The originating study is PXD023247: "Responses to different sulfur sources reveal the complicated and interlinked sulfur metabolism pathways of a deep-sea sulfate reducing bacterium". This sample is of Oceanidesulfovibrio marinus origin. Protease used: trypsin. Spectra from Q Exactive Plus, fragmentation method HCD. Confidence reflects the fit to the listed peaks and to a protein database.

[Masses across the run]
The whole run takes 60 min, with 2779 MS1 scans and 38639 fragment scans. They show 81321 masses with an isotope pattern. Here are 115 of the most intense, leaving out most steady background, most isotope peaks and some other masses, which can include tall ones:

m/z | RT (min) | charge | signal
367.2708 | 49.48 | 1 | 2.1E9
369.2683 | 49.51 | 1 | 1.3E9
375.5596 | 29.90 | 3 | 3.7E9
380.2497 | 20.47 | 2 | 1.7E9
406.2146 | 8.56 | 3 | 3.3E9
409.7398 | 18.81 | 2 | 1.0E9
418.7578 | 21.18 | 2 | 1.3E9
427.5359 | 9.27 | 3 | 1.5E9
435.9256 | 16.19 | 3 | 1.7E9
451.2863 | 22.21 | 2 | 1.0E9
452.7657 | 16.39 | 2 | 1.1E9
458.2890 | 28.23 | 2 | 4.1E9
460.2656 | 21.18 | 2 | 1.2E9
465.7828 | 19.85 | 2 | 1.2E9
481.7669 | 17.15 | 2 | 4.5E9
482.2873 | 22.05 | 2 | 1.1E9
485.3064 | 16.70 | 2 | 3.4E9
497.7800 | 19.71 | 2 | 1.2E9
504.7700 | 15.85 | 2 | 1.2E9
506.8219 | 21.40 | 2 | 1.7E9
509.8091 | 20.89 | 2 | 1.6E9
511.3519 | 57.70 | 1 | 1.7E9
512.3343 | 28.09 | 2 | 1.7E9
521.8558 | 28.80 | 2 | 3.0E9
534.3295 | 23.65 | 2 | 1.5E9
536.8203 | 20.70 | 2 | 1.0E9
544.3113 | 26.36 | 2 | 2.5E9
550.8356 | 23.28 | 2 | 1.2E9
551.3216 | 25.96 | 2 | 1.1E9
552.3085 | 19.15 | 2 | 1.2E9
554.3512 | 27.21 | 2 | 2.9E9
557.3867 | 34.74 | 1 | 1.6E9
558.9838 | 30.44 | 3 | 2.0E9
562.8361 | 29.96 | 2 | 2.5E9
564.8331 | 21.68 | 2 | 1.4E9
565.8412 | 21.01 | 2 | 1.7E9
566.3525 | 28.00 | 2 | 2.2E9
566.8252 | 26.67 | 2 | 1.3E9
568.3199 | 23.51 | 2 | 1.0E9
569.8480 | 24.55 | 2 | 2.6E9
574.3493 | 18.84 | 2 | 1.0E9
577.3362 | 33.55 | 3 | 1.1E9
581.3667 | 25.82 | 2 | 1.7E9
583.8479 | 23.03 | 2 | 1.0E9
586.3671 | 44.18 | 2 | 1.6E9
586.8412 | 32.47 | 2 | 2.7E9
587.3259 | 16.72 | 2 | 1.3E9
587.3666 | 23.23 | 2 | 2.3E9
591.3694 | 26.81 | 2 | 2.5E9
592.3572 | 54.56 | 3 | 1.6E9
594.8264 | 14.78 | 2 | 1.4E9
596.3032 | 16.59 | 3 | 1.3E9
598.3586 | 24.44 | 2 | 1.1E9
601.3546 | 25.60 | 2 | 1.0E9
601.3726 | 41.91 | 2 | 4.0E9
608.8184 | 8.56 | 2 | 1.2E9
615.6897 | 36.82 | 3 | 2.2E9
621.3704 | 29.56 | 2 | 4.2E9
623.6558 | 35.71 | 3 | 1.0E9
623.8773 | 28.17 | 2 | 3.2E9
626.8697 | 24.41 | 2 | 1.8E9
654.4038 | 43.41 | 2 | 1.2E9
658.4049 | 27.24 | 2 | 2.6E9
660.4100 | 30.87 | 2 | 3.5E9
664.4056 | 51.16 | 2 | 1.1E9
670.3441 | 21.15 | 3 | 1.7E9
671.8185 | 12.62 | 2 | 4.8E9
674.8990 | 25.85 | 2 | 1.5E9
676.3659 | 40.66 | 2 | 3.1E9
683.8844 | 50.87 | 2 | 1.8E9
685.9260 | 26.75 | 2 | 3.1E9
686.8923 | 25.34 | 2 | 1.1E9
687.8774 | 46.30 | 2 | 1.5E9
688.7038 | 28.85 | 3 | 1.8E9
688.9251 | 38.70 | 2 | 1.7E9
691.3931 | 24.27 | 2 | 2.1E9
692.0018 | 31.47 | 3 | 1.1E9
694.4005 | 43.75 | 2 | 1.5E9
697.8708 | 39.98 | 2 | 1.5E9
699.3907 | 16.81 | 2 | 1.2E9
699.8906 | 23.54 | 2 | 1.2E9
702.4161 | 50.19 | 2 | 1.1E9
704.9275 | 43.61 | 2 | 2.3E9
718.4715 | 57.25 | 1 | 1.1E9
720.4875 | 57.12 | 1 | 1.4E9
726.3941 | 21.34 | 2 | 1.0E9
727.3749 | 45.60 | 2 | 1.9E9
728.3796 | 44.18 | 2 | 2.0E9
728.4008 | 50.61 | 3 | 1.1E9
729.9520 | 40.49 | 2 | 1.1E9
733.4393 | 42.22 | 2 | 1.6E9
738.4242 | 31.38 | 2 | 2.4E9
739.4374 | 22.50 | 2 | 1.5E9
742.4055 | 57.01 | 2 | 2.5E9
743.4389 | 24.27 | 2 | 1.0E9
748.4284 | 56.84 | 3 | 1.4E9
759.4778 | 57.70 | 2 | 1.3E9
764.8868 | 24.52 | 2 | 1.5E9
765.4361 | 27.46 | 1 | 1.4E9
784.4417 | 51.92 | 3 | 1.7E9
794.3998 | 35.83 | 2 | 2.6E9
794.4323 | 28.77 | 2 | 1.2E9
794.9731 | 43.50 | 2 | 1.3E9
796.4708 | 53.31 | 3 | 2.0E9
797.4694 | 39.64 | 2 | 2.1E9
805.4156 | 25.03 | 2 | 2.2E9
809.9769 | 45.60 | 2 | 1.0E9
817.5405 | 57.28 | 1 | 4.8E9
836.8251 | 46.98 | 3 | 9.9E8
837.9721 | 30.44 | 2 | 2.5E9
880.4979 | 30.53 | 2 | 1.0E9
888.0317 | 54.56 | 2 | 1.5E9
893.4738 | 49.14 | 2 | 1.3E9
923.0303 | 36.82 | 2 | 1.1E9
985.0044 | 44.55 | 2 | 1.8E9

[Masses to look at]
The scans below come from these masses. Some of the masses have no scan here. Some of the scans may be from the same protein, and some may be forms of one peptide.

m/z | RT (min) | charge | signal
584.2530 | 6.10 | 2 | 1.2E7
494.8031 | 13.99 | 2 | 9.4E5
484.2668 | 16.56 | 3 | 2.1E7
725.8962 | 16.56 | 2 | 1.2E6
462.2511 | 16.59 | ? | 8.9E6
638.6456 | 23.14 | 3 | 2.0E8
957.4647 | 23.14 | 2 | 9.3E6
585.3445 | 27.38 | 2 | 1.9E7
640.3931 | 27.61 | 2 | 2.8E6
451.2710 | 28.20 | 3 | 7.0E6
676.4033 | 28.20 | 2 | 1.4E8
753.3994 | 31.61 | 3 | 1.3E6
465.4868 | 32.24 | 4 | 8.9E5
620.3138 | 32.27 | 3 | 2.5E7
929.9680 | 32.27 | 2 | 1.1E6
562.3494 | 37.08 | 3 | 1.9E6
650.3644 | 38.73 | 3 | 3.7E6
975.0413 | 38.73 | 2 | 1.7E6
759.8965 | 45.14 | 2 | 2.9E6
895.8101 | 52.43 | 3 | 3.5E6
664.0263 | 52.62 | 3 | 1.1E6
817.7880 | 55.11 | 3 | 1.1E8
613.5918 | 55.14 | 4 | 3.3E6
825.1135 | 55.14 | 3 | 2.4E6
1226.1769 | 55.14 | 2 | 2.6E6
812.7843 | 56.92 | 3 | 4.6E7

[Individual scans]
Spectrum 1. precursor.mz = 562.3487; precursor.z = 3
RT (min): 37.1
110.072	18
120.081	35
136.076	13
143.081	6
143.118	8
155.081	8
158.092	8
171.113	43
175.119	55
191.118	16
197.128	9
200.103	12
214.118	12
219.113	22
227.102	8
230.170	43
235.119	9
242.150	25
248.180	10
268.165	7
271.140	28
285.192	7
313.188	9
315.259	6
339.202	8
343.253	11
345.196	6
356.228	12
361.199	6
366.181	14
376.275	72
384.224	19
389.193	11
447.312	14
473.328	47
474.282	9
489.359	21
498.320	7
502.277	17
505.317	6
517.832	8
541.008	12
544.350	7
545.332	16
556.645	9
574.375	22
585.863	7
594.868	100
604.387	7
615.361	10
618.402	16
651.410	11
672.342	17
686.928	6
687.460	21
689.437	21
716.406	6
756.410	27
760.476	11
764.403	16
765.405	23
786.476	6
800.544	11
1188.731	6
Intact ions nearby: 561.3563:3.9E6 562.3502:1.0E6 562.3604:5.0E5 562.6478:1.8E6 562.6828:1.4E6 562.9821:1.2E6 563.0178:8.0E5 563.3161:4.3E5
Assignments: 376.275 [y1], 473.328 [y2], 574.375 [y3], 687.460 [y4], 800.544 [y5], 517.832 [y7^2], 1188.731 [y9], 594.868 [y9^2], 651.410 [y10^2], 686.928 [y11^2], 786.476 [y14^2], 171.113 [b2], 242.150 [b3], 313.188 [b4], 384.224 [b5], 585.863 [y9-18^2], 143.118 [a2], 285.192 [a4], 356.228 [a5], 143.081 [internal AA], 155.081 [internal PG], 200.103 [internal GAA], 214.118 [internal AAA], 235.119 [internal PH], 268.165 [internal IPG], 271.140 [internal GAAA], 339.202 [internal AIPG], 389.193 [internal PGPH], 502.277 [internal PGPHL], 615.361 [internal PGPHLL], 110.072 [immonium H], 230.170 [whole tag]
Proposed peptide: LGAAAIPGPHLLTPK[TMT6plex]
Confidence in the match: 99%

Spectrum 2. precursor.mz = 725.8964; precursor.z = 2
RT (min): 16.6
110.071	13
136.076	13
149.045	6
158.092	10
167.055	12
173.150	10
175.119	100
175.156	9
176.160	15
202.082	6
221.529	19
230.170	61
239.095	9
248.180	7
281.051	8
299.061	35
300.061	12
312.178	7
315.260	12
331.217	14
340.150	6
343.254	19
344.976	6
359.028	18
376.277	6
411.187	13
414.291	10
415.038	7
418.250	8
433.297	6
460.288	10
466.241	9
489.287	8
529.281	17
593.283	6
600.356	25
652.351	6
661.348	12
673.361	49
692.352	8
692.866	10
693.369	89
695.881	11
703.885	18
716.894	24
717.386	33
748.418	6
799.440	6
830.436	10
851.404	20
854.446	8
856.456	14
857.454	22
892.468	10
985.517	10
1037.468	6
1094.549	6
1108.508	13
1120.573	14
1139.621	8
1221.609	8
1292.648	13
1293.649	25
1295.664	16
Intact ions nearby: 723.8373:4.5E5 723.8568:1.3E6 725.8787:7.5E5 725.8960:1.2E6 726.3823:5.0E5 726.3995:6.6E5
Assignments: 175.119 [y1], 312.178 [y2], 799.440 [y7], 1120.573 [y10], 331.217 [b1], 418.250 [b2], 489.287 [b3], 652.351 [b4], 854.446 [b6], 1139.621 [b9], 158.092 [y1-17], 716.894 [p-18^2], 717.386 [p-17^2], 110.071 [immonium H], 136.076 [immonium Y], 230.170 [whole tag]
Proposed peptide: [TMT6plex]-TSAYTTVVSHR
Confidence in the match: 99%
Likely co-fragmented peptide: [TMT6plex]-IAADQGAEYQR, 2+, precursor 725.88. Ions: 414.291 [b2], 466.241 [y3], 600.356 [b4], 851.404 [y7], 985.517 [b8], 1037.468 [y9], 1108.508 [y10]

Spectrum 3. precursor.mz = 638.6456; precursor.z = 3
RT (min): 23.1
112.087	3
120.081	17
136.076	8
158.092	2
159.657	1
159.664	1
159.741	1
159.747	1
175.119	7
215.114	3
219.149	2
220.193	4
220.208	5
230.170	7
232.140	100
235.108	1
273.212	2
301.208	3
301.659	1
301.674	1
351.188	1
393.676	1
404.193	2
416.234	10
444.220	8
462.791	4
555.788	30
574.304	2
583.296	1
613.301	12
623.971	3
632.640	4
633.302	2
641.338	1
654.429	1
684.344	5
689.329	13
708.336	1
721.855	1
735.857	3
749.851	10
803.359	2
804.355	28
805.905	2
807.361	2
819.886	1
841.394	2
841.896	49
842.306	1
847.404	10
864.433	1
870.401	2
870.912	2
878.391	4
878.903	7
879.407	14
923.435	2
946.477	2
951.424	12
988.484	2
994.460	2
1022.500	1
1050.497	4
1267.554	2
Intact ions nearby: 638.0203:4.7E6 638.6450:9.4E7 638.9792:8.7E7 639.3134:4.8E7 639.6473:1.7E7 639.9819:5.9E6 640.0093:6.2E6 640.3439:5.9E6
Assignments: 175.119 [y1], 232.140 [y2], 444.220 [y4], 351.188 [y6^2], 864.433 [y7], 555.788 [y9^2], 613.301 [y10^2], 749.851 [y13^2], 807.361 [y14^2], 301.208 [b1], 416.234 [b2], 574.304 [b4], 689.329 [b5], 804.355 [b6], 951.424 [b7], 1050.497 [b8], 735.857 [b11^2], 841.896 [b13^2], 870.401 [b14^2], 158.092 [y1-17], 215.114 [y2-17], 583.296 [y5-17], 684.344 [y6-17], 847.404 [y7-17], 946.477 [y8-17], 273.212 [a1], 923.435 [a7], 1022.500 [a8], 632.640 [p-18^3], 112.087 [immonium R-17], 120.081 [immonium F], 136.076 [immonium Y], 230.170 [whole tag]
Proposed peptide: [TMT6plex]-ADGTDDFVYTRPDGR
Confidence in the match: 99%

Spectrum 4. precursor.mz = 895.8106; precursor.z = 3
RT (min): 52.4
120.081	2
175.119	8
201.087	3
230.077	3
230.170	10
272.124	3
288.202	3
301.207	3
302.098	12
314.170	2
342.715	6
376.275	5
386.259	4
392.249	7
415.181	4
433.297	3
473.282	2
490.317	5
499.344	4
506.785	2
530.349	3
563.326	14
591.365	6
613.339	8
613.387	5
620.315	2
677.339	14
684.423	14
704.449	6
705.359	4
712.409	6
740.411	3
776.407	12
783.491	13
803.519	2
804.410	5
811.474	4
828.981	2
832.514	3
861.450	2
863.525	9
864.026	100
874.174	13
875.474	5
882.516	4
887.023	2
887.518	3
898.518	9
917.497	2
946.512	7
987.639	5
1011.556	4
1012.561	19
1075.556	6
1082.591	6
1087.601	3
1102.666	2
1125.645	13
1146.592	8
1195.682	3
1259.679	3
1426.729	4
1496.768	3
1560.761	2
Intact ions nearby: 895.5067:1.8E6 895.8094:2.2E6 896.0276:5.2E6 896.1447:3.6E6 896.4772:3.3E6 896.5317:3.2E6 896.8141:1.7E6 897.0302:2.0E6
Assignments: 175.119 [y1], 288.202 [y2], 473.282 [y4], 620.315 [y5], 677.339 [y6], 776.407 [y7], 875.474 [y8], 946.512 [y9], 1075.556 [y10], 1146.592 [y11], 1259.679 [y12], 1560.761 [y15], 386.259 [b2], 499.344 [b3], 613.387 [b4], 684.423 [b5], 783.491 [b6], 898.518 [b7], 1012.561 [b8], 1125.645 [b9], 1426.729 [b12], 613.339 [y6-64], 712.409 [y7-64], 811.474 [y8-64], 882.516 [y9-64], 1011.556 [y10-64], 1082.591 [y11-64], 1195.682 [y12-64], 1496.768 [y15-64], 272.124 [internal AEA], 302.098 [internal N[Deamidated]GE], 314.170 [internal EIA], 415.181 [internal IN[Deamidated]GE], 230.170 [whole tag]
Proposed peptide: [TMT6plex]-GVLNAVDNIN[Deamidated]GEIAEAVVGM[Oxidation]NAIR
Confidence in the match: 90%

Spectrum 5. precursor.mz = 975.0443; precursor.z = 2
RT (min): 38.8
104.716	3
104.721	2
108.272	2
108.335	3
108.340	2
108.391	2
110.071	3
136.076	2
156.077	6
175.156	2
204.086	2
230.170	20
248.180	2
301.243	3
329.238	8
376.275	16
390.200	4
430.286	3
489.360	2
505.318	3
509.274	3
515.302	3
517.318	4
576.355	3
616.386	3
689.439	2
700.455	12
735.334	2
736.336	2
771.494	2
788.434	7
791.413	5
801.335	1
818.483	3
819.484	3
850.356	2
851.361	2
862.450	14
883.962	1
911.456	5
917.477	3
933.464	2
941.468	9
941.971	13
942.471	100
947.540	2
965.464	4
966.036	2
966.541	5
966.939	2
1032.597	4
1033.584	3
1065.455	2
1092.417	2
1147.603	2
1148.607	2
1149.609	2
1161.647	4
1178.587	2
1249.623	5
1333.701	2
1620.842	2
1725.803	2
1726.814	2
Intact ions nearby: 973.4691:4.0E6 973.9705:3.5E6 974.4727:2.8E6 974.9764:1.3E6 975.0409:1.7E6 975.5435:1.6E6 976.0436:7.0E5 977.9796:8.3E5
Assignments: 376.275 [y1], 489.360 [y2], 700.455 [y4], 771.494 [y5], 1032.597 [y8], 1161.647 [y9], 1333.701 [y11], 1620.842 [y14], 329.238 [b1], 430.286 [b2], 517.318 [b3], 616.386 [b4], 788.434 [b6], 917.477 [b7], 1178.587 [b10], 1249.623 [b11], 301.243 [a1], 966.036 [p-18^2], 230.170 [whole tag], 966.541 [p-18^2 isotope]
Proposed peptide: [TMT6plex]-VTSVGDEGGFAPNLK[TMT6plex]
Confidence in the match: 99%

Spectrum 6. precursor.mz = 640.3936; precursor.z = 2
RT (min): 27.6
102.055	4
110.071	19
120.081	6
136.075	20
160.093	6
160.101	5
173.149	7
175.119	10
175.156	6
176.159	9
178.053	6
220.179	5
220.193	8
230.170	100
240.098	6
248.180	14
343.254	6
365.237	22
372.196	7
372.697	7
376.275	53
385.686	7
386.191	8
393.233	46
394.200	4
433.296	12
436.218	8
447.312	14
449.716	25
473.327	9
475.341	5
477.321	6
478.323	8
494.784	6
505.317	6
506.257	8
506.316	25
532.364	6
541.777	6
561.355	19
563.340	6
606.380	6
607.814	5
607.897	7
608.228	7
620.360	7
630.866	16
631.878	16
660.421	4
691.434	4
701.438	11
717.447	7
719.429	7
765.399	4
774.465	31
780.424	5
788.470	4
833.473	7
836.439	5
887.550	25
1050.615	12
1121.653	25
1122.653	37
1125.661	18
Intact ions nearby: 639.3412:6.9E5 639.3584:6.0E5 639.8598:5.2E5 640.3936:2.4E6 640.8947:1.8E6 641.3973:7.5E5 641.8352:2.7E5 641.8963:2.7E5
Assignments: 376.275 [y1], 447.312 [y2], 561.355 [y3], 660.421 [y4], 717.447 [y5], 774.465 [y6], 887.550 [y7], 393.233 [b1], 506.316 [b2], 563.340 [b3], 620.360 [b4], 719.429 [b5], 833.473 [b6], 365.237 [a1], 478.323 [a2], 691.434 [a5], 631.878 [p-17^2], 136.075 [immonium Y], 230.170 [whole tag]
Proposed peptide: [TMT6plex]-YLGGVNAK[TMT6plex]
Confidence in the match: 99%

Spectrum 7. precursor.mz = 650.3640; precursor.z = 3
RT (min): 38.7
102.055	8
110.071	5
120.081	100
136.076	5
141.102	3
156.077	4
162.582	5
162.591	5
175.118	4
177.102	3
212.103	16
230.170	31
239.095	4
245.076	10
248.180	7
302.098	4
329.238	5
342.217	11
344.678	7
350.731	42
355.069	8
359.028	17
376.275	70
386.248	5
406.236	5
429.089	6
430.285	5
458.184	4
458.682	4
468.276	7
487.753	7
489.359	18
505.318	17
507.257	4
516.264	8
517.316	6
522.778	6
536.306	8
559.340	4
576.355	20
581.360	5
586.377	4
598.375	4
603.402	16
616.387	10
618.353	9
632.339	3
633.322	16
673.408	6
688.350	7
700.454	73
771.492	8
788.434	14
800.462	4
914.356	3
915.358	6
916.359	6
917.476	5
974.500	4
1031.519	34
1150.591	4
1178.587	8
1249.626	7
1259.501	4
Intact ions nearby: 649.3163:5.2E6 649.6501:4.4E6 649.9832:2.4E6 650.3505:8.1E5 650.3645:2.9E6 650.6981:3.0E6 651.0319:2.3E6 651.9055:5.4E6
The same neutral mass as scan 5, at another charge and at about the same time. Shared peaks include that scan's b6, b7, b10, b11, y1, y2, y4 and y5.
Assignments: 376.275 [y1], 489.359 [y2], 603.402 [y3], 700.454 [y4], 350.731 [y4^2], 771.492 [y5], 386.248 [y5^2], 329.238 [b1], 430.285 [b2], 517.316 [b3], 616.387 [b4], 673.408 [b5], 788.434 [b6], 917.476 [b7], 974.500 [b8], 1031.519 [b9], 1178.587 [b10], 1249.626 [b11], 586.377 [y3-17], 342.217 [y4-17^2], 598.375 [b4-18], 1150.591 [a10], 212.103 [internal PN], 245.076 [internal DE], 302.098 [internal GDE], 102.055 [immonium E], 120.081 [immonium F], 230.170 [whole tag]
Proposed peptide: [TMT6plex]-VTSVGDEGGFAPNLK[TMT6plex]
Confidence in the match: 99%

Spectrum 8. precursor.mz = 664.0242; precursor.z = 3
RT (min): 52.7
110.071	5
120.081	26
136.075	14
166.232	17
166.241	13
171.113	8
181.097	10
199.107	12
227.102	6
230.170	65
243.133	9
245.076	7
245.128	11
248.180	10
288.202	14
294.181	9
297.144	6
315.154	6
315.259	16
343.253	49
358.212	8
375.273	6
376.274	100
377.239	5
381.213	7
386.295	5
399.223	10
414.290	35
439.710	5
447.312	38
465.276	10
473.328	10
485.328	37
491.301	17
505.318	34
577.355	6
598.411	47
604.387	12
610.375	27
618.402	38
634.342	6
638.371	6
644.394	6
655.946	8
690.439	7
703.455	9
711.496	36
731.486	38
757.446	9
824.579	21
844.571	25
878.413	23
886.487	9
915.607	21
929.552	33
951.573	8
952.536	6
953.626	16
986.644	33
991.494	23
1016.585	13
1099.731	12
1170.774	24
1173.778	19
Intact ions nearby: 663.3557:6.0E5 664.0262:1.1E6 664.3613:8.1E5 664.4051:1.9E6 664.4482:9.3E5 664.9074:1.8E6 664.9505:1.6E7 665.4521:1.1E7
Assignments: 376.274 [y1], 447.312 [y2], 610.375 [y3], 757.446 [y4], 886.487 [y5], 634.342 [b4], 878.413 [b6], 991.494 [b7], 120.081 [immonium F], 136.075 [immonium Y], 230.170 [whole tag]
Proposed peptide: [TMT6plex]-TM[Oxidation]GVDELIEFYAK[TMT6plex]
Confidence in the match: 99%
Likely co-fragmented peptide: [TMT6plex]-LAALLIEK[TMT6plex], 2+, precursor 664.95. Ions: 414.290 [b2], 485.328 [b3], 505.318 [y2], 598.411 [b4], 618.402 [y3], 711.496 [b5], 731.486 [y4], 824.579 [b6], 844.571 [y5], 915.607 [y6], 953.626 [b7], 986.644 [y7]

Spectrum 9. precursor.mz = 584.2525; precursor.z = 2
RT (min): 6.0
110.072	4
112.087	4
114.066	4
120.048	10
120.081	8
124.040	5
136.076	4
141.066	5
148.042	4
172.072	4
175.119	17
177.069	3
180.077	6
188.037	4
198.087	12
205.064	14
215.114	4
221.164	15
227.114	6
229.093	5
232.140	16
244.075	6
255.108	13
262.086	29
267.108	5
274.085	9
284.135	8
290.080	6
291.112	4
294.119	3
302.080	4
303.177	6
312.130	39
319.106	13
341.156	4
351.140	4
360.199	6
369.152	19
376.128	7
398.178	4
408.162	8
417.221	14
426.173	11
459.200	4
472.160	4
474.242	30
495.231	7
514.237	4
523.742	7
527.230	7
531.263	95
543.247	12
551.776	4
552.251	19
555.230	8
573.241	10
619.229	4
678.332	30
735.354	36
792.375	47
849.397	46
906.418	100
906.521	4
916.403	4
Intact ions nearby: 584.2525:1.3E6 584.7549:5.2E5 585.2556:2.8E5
Assignments: -
Proposed peptide: no peptide assigned

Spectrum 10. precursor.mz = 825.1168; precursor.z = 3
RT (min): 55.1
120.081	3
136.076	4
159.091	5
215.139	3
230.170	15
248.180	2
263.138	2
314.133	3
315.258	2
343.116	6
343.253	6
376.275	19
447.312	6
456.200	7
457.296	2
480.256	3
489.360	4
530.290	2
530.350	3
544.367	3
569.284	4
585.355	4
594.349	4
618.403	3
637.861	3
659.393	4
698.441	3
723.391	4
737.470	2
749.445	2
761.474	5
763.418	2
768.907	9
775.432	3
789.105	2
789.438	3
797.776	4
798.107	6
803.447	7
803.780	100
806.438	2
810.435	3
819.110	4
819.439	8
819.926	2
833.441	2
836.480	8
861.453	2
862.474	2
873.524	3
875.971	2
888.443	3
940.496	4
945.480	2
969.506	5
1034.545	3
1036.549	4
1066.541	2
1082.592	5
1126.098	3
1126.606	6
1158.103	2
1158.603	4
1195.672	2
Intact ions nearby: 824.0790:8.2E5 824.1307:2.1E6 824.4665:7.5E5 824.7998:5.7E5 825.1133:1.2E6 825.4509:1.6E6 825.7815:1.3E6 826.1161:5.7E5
Assignments: 376.275 [y1], 447.312 [y2], 594.349 [y3], 723.391 [y4], 836.480 [y5], 888.443 [y14^2], 343.253 [b1], 457.296 [b2], 585.355 [b3], 698.441 [b4], 530.350 [y3-64], 659.393 [y4-64], 873.524 [y6-64], 315.258 [a1], 803.780 [p-64^3], 819.110 [p-18^3], 819.439 [p-17^3], 230.170 [whole tag]
Proposed peptide: [TMT6plex]-LNQIGTVTETLDTIEM[Oxidation]AK[TMT6plex] with a sodium ion in place of a proton (+21.982 Da); the site is not settled
Confidence in the match: 90%

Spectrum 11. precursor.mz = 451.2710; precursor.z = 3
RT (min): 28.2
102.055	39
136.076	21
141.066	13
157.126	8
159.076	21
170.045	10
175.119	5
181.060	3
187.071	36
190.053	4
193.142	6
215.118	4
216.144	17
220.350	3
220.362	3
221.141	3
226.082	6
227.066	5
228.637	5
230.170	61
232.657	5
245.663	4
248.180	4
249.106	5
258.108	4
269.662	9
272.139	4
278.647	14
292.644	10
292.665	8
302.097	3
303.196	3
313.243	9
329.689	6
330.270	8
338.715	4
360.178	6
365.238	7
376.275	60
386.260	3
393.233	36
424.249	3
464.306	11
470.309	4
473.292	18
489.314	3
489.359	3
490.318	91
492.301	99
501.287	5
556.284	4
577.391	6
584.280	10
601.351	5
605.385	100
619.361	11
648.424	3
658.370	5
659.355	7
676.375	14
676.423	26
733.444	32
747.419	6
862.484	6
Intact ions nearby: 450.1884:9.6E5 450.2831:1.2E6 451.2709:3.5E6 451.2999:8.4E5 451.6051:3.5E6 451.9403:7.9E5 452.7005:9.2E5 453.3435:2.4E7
Assignments: 376.275 [y1], 490.318 [y2], 245.663 [y2^2], 619.361 [y3], 676.375 [y4], 747.419 [y5], 393.233 [b1], 492.301 [b2], 605.385 [b3], 676.423 [b4], 733.444 [b5], 862.484 [b6], 473.292 [y2-17], 601.351 [y3-18], 658.370 [y4-18], 659.355 [y4-17], 329.689 [y4-18^2], 365.238 [a1], 464.306 [a2], 577.391 [a3], 648.424 [a4], 159.076 [internal GE-28], 187.071 [internal GE], 258.108 [internal AGE], 102.055 [immonium E], 136.076 [immonium Y], 230.170 [whole tag]
Proposed peptide: [TMT6plex]-YVLAGENK[TMT6plex]
Confidence in the match: 99%

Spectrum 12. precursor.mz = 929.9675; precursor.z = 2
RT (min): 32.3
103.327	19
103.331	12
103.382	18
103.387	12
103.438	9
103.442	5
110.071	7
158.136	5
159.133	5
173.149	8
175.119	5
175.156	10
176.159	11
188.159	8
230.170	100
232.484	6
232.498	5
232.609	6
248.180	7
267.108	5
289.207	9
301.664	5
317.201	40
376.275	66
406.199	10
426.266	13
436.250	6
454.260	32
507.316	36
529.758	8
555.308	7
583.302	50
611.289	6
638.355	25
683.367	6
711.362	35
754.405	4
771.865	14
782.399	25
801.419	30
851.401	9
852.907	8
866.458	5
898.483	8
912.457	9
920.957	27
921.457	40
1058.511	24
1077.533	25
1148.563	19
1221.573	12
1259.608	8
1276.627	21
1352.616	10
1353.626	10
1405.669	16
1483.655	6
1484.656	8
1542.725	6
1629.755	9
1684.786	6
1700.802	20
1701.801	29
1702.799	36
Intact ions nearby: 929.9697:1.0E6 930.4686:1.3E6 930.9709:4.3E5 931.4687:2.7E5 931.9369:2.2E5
Assignments: 376.275 [y1], 507.316 [y2], 638.355 [y3], 801.419 [y4], 1077.533 [y6], 1148.563 [y7], 1276.627 [y8], 1405.669 [y9], 1542.725 [y10], 771.865 [y10^2], 317.201 [b1], 454.260 [b2], 583.302 [b3], 711.362 [b4], 782.399 [b5], 1058.511 [b7], 529.758 [b7^2], 1221.573 [b8], 611.289 [b8^2], 1352.616 [b9], 1483.655 [b10], 1259.608 [y8-17], 436.250 [b2-18], 289.207 [a1], 426.266 [a2], 555.308 [a3], 683.367 [a4], 754.405 [a5], 920.957 [p-18^2], 921.457 [p-17^2], 267.108 [internal HE], 110.071 [immonium H], 230.170 [whole tag], 1353.626 [b9 isotope], 1484.656 [b10 isotope]
Proposed peptide: [TMT6plex]-SHEQAFEYMMK[TMT6plex]
Confidence in the match: 99%

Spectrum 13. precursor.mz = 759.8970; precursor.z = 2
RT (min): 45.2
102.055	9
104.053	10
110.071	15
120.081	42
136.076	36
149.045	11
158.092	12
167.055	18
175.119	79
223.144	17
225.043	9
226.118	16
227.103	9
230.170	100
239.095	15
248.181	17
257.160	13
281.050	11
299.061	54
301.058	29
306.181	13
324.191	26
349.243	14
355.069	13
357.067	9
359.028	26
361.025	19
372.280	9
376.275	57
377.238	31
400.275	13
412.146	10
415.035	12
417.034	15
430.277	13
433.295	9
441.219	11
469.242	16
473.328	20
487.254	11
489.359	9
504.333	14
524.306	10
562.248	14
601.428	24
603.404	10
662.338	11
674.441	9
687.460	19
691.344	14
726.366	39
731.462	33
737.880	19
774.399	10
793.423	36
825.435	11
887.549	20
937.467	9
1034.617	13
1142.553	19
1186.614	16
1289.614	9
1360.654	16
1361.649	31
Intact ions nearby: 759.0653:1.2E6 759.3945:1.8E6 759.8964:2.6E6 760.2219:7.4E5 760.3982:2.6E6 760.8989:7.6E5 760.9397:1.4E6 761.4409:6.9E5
Assignments: 175.119 [y1], 793.423 [y7], 1142.553 [y10], 377.238 [b1], 524.306 [b2], 726.366 [b4], 825.435 [b5], 158.092 [y1-17], 257.160 [y2-17], 349.243 [a1], 104.053 [immonium M], 120.081 [immonium F], 230.170 [whole tag]
Proposed peptide: [TMT6plex]-FFSDVTTSMVR
Confidence in the match: 99%

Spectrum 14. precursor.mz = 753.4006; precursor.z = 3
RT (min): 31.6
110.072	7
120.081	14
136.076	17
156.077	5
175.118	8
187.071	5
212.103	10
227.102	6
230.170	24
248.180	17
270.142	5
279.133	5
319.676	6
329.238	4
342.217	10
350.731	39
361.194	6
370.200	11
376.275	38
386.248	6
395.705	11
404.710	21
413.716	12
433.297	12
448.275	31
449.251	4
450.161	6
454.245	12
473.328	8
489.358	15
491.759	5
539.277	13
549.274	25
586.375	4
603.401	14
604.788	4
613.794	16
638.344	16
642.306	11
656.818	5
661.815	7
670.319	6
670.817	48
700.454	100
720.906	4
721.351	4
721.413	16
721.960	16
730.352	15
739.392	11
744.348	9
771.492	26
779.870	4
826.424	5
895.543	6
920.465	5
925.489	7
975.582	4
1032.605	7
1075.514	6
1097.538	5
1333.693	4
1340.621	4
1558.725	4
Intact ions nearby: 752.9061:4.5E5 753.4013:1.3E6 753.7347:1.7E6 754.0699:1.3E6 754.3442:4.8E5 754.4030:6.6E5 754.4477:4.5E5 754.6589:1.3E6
Relative to scan 5, the neutral mass is about 309.11 Da heavier. The peaks in common include scan 5's y1, y2, y4, y5, y8 and y11. Moved by the same mass: that scan's b1 to 638.344 (b4 here), b2 to 739.392 (b5 here), b3 to 826.424 (b6 here), b4 to 925.489 (b7 here), b6 to 1097.538 (b9 here).
Assignments: 376.275 [y1], 489.358 [y2], 603.401 [y3], 700.454 [y4], 350.731 [y4^2], 771.492 [y5], 386.248 [y5^2], 975.582 [y7], 1032.605 [y8], 1333.693 [y11], 539.277 [b3], 270.142 [b3^2], 638.344 [b4], 319.676 [b4^2], 739.392 [b5], 370.200 [b5^2], 826.424 [b6], 413.716 [b6^2], 925.489 [b7], 491.759 [b8^2], 1097.538 [b9], 549.274 [b9^2], 613.794 [b10^2], 642.306 [b11^2], 1340.621 [b12], 670.817 [b12^2], 744.348 [b13^2], 1558.725 [b14], 779.870 [b14^2], 586.375 [y3-17], 342.217 [y4-17^2], 920.465 [y16-17^2], 361.194 [b5-18^2], 404.710 [b6-18^2], 454.245 [b7-18^2], 604.788 [b10-18^2], 661.815 [b12-18^2], 187.071 [internal EG], 212.103 [internal PN], 110.072 [immonium H], 120.081 [immonium F], 230.170 [whole tag]
Proposed peptide: [TMT6plex]-DGHVTSVGDEGGFAPNLK[TMT6plex]
Confidence in the match: 99%

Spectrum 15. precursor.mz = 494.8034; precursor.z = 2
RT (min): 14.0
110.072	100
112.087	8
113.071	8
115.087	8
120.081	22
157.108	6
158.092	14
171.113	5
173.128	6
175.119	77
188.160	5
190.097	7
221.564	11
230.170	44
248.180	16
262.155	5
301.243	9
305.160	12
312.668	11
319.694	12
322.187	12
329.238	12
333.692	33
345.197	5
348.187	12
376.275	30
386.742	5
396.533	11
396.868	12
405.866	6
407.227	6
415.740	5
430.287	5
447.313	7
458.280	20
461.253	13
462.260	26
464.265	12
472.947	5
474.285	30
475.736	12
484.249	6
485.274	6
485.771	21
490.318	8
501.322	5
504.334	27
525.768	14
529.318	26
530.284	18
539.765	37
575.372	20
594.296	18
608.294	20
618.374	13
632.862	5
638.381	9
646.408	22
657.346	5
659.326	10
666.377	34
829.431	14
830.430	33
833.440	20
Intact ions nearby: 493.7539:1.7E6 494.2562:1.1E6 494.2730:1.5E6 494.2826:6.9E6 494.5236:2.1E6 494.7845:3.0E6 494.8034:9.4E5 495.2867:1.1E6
Assignments: -
Proposed peptide: no peptide assigned

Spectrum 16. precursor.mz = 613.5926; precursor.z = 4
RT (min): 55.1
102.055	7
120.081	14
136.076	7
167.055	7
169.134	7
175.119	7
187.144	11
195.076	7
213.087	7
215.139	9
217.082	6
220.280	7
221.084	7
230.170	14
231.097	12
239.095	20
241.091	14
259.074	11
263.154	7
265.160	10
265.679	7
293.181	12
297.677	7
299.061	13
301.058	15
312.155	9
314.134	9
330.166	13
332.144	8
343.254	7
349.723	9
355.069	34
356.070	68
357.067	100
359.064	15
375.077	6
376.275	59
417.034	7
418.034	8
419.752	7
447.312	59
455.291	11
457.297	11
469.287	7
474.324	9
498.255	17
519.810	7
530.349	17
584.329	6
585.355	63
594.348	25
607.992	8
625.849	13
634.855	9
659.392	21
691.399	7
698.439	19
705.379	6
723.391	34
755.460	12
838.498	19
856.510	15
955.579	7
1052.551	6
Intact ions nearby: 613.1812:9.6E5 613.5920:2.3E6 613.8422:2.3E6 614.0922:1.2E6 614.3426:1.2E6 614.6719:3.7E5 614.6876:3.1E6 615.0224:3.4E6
Compared with scan 10, the neutral mass is about 21.99 Da lighter. The peaks in common include that scan's b1, b2, b3, b4, y1, y2, y3 and y4.
Assignments: 376.275 [y1], 447.312 [y2], 594.348 [y3], 297.677 [y3^2], 723.391 [y4], 1052.551 [y7], 343.254 [b1], 457.297 [b2], 585.355 [b3], 698.439 [b4], 755.460 [b5], 856.510 [b6], 955.579 [b7], 530.349 [y3-64], 265.679 [y3-64^2], 659.392 [y4-64], 705.379 [y4-18], 838.498 [b6-18], 312.155 [internal VTE-18], 314.134 [internal TET-18], 330.166 [internal VTE], 332.144 [internal TET], 102.055 [immonium E], 230.170 [whole tag]
Proposed peptide: [TMT6plex]-LNQIGTVTETLDTIEM[Oxidation]AK[TMT6plex]
Confidence in the match: 99%

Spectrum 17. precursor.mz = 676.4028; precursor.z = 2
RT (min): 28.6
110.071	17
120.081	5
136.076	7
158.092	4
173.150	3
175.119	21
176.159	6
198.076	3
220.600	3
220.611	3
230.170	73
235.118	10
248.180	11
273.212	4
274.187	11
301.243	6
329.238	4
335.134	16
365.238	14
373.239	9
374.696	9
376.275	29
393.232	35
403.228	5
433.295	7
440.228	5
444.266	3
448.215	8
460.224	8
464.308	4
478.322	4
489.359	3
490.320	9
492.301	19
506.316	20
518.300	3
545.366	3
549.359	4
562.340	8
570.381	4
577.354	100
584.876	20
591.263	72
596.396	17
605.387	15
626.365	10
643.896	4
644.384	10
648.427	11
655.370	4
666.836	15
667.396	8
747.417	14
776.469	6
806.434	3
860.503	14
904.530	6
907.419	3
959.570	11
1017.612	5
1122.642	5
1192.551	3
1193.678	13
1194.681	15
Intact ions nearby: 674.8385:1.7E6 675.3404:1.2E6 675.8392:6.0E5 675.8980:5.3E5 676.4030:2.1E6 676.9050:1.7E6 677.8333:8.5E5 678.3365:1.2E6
The same neutral mass as scan 11, in a different charge state and at about the same time. Recurring here: that scan's b1, b2, b3, y1, y2 and y5.
Assignments: 376.275 [y1], 490.320 [y2], 747.417 [y5], 860.503 [y6], 959.570 [y7], 393.232 [b1], 492.301 [b2], 605.387 [b3], 365.238 [a1], 464.308 [a2], 667.396 [p-18^2], 136.076 [immonium Y], 230.170 [whole tag]
Proposed peptide: [TMT6plex]-YVLAGENK[TMT6plex]
Confidence in the match: 99%

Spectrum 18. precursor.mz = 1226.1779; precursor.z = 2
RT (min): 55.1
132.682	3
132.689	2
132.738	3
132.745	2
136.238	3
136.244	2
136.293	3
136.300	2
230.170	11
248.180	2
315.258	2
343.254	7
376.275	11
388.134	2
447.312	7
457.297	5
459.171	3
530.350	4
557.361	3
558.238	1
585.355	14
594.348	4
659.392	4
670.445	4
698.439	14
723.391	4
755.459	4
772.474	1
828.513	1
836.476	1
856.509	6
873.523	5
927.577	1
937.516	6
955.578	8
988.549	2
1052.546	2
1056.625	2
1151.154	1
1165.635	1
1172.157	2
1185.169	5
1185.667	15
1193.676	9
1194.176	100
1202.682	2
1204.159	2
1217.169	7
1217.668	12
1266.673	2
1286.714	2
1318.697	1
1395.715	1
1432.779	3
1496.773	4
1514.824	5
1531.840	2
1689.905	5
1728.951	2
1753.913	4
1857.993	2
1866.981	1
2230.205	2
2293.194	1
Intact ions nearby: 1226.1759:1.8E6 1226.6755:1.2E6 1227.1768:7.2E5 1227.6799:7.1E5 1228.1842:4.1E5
The same neutral mass as scan 16, in a different charge state and at about the same time. The peaks in common include scan 16's b5, b6, b7, y1, y2, y3, y4 and y7.
Assignments: 376.275 [y1], 447.312 [y2], 594.348 [y3], 723.391 [y4], 836.476 [y5], 937.516 [y6], 1052.546 [y7], 1165.635 [y8], 1266.673 [y9], 1395.715 [y10], 1496.773 [y11], 1753.913 [y14], 1866.981 [y15], 343.254 [b1], 457.297 [b2], 585.355 [b3], 698.439 [b4], 755.459 [b5], 856.509 [b6], 955.578 [b7], 1056.625 [b8], 1185.667 [b9], 1286.714 [b10], 1514.824 [b12], 1728.951 [b14], 1857.993 [b15], 530.350 [y3-64], 659.392 [y4-64], 772.474 [y5-64], 873.523 [y6-64], 988.549 [y7-64], 1202.682 [y9-64], 1432.779 [y11-64], 1531.840 [y12-64], 1689.905 [y14-64], 315.258 [a1], 557.361 [a3], 670.445 [a4], 828.513 [a6], 927.577 [a7], 1194.176 [p-64^2], 1217.169 [p-18^2], 1217.668 [p-17^2], 230.170 [whole tag]
Proposed peptide: [TMT6plex]-LNQIGTVTETLDTIEM[Oxidation]AK[TMT6plex]
Confidence in the match: 99%

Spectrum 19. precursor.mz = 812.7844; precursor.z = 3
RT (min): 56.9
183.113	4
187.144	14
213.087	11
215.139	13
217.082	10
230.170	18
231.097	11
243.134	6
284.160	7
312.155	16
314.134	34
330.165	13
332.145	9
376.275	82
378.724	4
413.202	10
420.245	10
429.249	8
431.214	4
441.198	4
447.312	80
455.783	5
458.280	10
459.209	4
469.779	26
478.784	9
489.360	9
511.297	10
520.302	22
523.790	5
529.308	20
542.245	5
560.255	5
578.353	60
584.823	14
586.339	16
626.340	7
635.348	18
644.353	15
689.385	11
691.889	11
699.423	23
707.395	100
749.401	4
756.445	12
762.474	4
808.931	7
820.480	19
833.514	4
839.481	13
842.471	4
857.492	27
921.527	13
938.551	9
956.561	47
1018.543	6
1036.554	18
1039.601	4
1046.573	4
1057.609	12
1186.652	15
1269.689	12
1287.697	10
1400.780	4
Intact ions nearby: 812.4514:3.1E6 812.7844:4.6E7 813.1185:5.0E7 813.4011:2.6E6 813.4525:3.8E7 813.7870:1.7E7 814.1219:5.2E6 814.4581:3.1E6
Assignments: 376.275 [y1], 447.312 [y2], 578.353 [y3], 707.395 [y4], 820.480 [y5], 921.527 [y6], 1036.554 [y7], 458.280 [b2], 586.339 [b3], 699.423 [b4], 756.445 [b5], 857.492 [b6], 956.561 [b7], 1057.609 [b8], 1186.652 [b9], 1287.697 [b10], 1400.780 [b11], 689.385 [y4-18], 1018.543 [y7-18], 839.481 [b6-18], 938.551 [b7-18], 1039.601 [b8-18], 1269.689 [b10-18], 187.144 [internal TL-28], 213.087 [internal TE-18], 215.139 [internal TL], 217.082 [internal DT], 231.097 [internal TE], 243.134 [internal IE], 312.155 [internal VTE-18], 314.134 [internal TET-18], 330.165 [internal VTE], 332.145 [internal TET], 431.214 [internal TVTE], 459.209 [internal ETLD], 230.170 [whole tag]
Proposed peptide: [TMT6plex]-LN[Deamidated]QIGTVTETLDTIEMAK[TMT6plex]
Confidence in the match: 95%

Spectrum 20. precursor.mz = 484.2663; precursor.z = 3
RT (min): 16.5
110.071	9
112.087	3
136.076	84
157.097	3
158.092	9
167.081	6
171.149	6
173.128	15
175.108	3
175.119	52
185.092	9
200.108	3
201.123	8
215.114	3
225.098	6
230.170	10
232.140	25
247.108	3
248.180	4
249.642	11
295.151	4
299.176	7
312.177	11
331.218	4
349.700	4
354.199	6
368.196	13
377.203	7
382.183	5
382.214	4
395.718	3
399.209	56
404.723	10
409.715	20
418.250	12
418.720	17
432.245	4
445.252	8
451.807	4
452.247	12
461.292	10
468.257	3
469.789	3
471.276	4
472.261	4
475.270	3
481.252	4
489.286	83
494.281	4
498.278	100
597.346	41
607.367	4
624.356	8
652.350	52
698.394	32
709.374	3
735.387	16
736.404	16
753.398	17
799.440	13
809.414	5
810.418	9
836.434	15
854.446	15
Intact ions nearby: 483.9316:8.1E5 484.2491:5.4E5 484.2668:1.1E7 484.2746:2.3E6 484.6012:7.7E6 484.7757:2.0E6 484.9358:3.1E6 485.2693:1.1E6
The same neutral mass as scan 2, in a different charge state and at about the same time. Recurring here: that scan's b1, b2, b3, b4, b6, y1, y2 and y7.
Assignments: 175.119 [y1], 312.177 [y2], 399.209 [y3], 200.108 [y3^2], 498.278 [y4], 249.642 [y4^2], 597.346 [y5], 299.176 [y5^2], 698.394 [y6], 349.700 [y6^2], 799.440 [y7], 331.218 [b1], 418.250 [b2], 489.286 [b3], 652.350 [b4], 753.398 [b5], 854.446 [b6], 158.092 [y1-17], 295.151 [y2-17], 382.183 [y3-17], 481.252 [y4-17], 471.276 [b3-18], 735.387 [b5-18], 836.434 [b6-18], 461.292 [a3], 624.356 [a4], 173.128 [internal TV-28], 201.123 [internal TV], 225.098 [internal SH], 110.071 [immonium H], 112.087 [immonium R-17], 136.076 [immonium Y], 230.170 [whole tag]
Proposed peptide: [TMT6plex]-TSAYTTVVSHR
Confidence in the match: 99%

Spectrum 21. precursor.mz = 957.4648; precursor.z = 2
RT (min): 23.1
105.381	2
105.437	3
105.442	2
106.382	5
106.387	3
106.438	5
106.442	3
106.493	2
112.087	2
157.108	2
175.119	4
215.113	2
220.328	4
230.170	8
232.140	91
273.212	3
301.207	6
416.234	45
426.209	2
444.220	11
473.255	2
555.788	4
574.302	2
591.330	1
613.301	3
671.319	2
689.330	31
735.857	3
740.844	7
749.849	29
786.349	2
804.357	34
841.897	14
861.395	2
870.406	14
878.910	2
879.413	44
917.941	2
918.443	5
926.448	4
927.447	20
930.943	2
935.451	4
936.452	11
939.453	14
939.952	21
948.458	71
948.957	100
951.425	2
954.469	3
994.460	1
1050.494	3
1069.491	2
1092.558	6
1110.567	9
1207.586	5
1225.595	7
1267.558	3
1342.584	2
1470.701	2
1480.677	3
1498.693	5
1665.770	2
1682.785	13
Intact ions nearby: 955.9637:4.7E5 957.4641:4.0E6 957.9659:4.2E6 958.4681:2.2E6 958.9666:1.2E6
The same neutral mass as scan 3, in a different charge state and at about the same time. Recurring here: scan 3's b13^2, b14^2, y1, y2, y4, y9^2, y10^2 and y13^2.
Assignments: 175.119 [y1], 232.140 [y2], 444.220 [y4], 1110.567 [y9], 555.788 [y9^2], 1225.595 [y10], 613.301 [y10^2], 1498.693 [y13], 749.849 [y13^2], 301.207 [b1], 416.234 [b2], 473.255 [b3], 574.302 [b4], 689.330 [b5], 804.357 [b6], 951.425 [b7], 1050.494 [b8], 1470.701 [b11], 735.857 [b11^2], 1682.785 [b13], 841.897 [b13^2], 870.406 [b14^2], 157.108 [y1-18], 215.113 [y2-17], 426.209 [y4-18], 1092.558 [y9-18], 1207.586 [y10-18], 1480.677 [y13-18], 740.844 [y13-18^2], 671.319 [b5-18], 786.349 [b6-18], 1665.770 [b13-17], 861.395 [b14-18^2], 273.212 [a1], 948.458 [p-18^2], 948.957 [p-17^2], 112.087 [immonium R-17], 230.170 [whole tag]
Proposed peptide: [TMT6plex]-ADGTDDFVYTRPDGR
Confidence in the match: 99%

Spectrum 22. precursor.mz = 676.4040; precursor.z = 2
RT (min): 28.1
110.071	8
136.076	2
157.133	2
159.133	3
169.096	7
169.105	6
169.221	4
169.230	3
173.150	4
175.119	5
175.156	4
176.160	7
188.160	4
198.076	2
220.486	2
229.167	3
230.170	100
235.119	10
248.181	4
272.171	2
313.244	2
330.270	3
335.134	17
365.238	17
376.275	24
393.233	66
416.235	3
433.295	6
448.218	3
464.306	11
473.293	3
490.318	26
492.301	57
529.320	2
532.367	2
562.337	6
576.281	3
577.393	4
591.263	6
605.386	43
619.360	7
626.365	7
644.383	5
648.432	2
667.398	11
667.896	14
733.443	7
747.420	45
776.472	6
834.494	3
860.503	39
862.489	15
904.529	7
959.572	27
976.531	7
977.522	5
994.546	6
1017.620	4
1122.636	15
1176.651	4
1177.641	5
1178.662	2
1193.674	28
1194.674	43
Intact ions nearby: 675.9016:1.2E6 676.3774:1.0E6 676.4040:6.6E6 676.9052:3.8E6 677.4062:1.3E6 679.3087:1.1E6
Same neutral mass as scan 11, in a different charge state and at about the same time. Shared peaks include that scan's b2, b3, b5, b6, y1, y2, y3 and y5.
Assignments: 376.275 [y1], 490.318 [y2], 619.360 [y3], 747.420 [y5], 860.503 [y6], 959.572 [y7], 393.233 [b1], 492.301 [b2], 605.386 [b3], 733.443 [b5], 862.489 [b6], 976.531 [b7], 473.293 [y2-17], 365.238 [a1], 464.306 [a2], 577.393 [a3], 834.494 [a6], 667.398 [p-18^2], 136.076 [immonium Y], 230.170 [whole tag], 667.896 [p-18^2 isotope]
Proposed peptide: [TMT6plex]-YVLAGENK[TMT6plex]
Confidence in the match: 99%

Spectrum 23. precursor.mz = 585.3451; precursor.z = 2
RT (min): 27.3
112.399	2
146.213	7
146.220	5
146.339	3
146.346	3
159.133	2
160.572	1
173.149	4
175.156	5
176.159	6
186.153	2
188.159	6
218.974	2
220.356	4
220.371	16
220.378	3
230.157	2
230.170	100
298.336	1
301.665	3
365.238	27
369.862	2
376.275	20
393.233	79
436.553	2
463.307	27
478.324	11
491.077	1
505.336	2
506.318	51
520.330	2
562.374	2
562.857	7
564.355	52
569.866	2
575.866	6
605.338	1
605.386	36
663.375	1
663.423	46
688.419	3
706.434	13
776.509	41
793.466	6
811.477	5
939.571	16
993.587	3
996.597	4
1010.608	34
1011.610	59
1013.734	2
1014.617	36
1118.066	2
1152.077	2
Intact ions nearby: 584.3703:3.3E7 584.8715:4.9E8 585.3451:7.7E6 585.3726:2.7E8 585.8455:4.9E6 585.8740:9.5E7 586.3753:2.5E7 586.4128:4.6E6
Assignments: -
Proposed peptide: unassigned

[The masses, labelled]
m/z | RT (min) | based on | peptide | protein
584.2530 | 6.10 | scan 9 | unassigned | -
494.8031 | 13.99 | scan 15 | unassigned | -
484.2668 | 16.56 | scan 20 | [TMT6plex]-TSAYTTVVSHR | eno
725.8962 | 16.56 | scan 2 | [TMT6plex]-TSAYTTVVSHR | eno
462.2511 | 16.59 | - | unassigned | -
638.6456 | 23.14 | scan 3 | [TMT6plex]-ADGTDDFVYTRPDGR | Acyl-CoA synthetase (A0ABX6NL35)
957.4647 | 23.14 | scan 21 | [TMT6plex]-ADGTDDFVYTRPDGR | Acyl-CoA synthetase (A0ABX6NL35)
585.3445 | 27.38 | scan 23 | unassigned | -
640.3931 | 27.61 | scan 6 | [TMT6plex]-YLGGVNAK[TMT6plex] | eno
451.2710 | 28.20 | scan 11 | [TMT6plex]-YVLAGENK[TMT6plex] | eno
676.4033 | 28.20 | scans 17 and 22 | [TMT6plex]-YVLAGENK[TMT6plex] | eno
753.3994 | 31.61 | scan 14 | [TMT6plex]-DGHVTSVGDEGGFAPNLK[TMT6plex] | eno
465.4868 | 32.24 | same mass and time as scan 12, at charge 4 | [TMT6plex]-SHEQAFEYMMK[TMT6plex] | eno
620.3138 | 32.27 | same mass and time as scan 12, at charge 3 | [TMT6plex]-SHEQAFEYMMK[TMT6plex] | eno
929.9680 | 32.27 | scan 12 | [TMT6plex]-SHEQAFEYMMK[TMT6plex] | eno
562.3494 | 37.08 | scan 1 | LGAAAIPGPHLLTPK[TMT6plex] | Acyl-CoA synthetase (A0ABX6NL35)
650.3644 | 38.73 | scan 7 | [TMT6plex]-VTSVGDEGGFAPNLK[TMT6plex] | eno
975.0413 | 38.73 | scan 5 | [TMT6plex]-VTSVGDEGGFAPNLK[TMT6plex] | eno
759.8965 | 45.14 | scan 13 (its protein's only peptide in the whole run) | [TMT6plex]-FFSDVTTSMVR | ABC transporter ATP-binding protein (A0ABX6NG76) (rests on one peptide)
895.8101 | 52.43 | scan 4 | [TMT6plex]-GVLNAVDNIN[Deamidated]GEIAEAVVGM[Oxidation]NAIR | eno
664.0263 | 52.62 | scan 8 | [TMT6plex]-TM[Oxidation]GVDELIEFYAK[TMT6plex] | eno
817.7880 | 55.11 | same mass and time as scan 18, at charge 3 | [TMT6plex]-LNQIGTVTETLDTIEM[Oxidation]AK[TMT6plex] | eno
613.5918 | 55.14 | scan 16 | [TMT6plex]-LNQIGTVTETLDTIEM[Oxidation]AK[TMT6plex] | eno
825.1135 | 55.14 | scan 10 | [TMT6plex]-LNQIGTVTETLDTIEM[Oxidation]AK[TMT6plex] with a sodium ion in place of a proton (+21.982 Da) (unlocalised) | eno
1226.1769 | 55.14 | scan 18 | [TMT6plex]-LNQIGTVTETLDTIEM[Oxidation]AK[TMT6plex] | eno
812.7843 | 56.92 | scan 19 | [TMT6plex]-LN[Deamidated]QIGTVTETLDTIEMAK[TMT6plex] | eno

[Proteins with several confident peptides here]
- Scans 1, 3 and 21: 2 peptides of Acyl-CoA synthetase (E8L03_16655, A0ABX6NL35). These scans cover residues 106-120 and 177-191 of its 553 residues.
- Scans 2, 4, 5, 6, 7, 8, 10, 11, 12, 14, 16, 17, 18, 19, 20 and 22: 9 peptides of Enolase (eno, A0A6P1ZJP1). These scans cover residues 63-86, 133-140, 196-224, 254-274 and 338-366 of its 436 residues.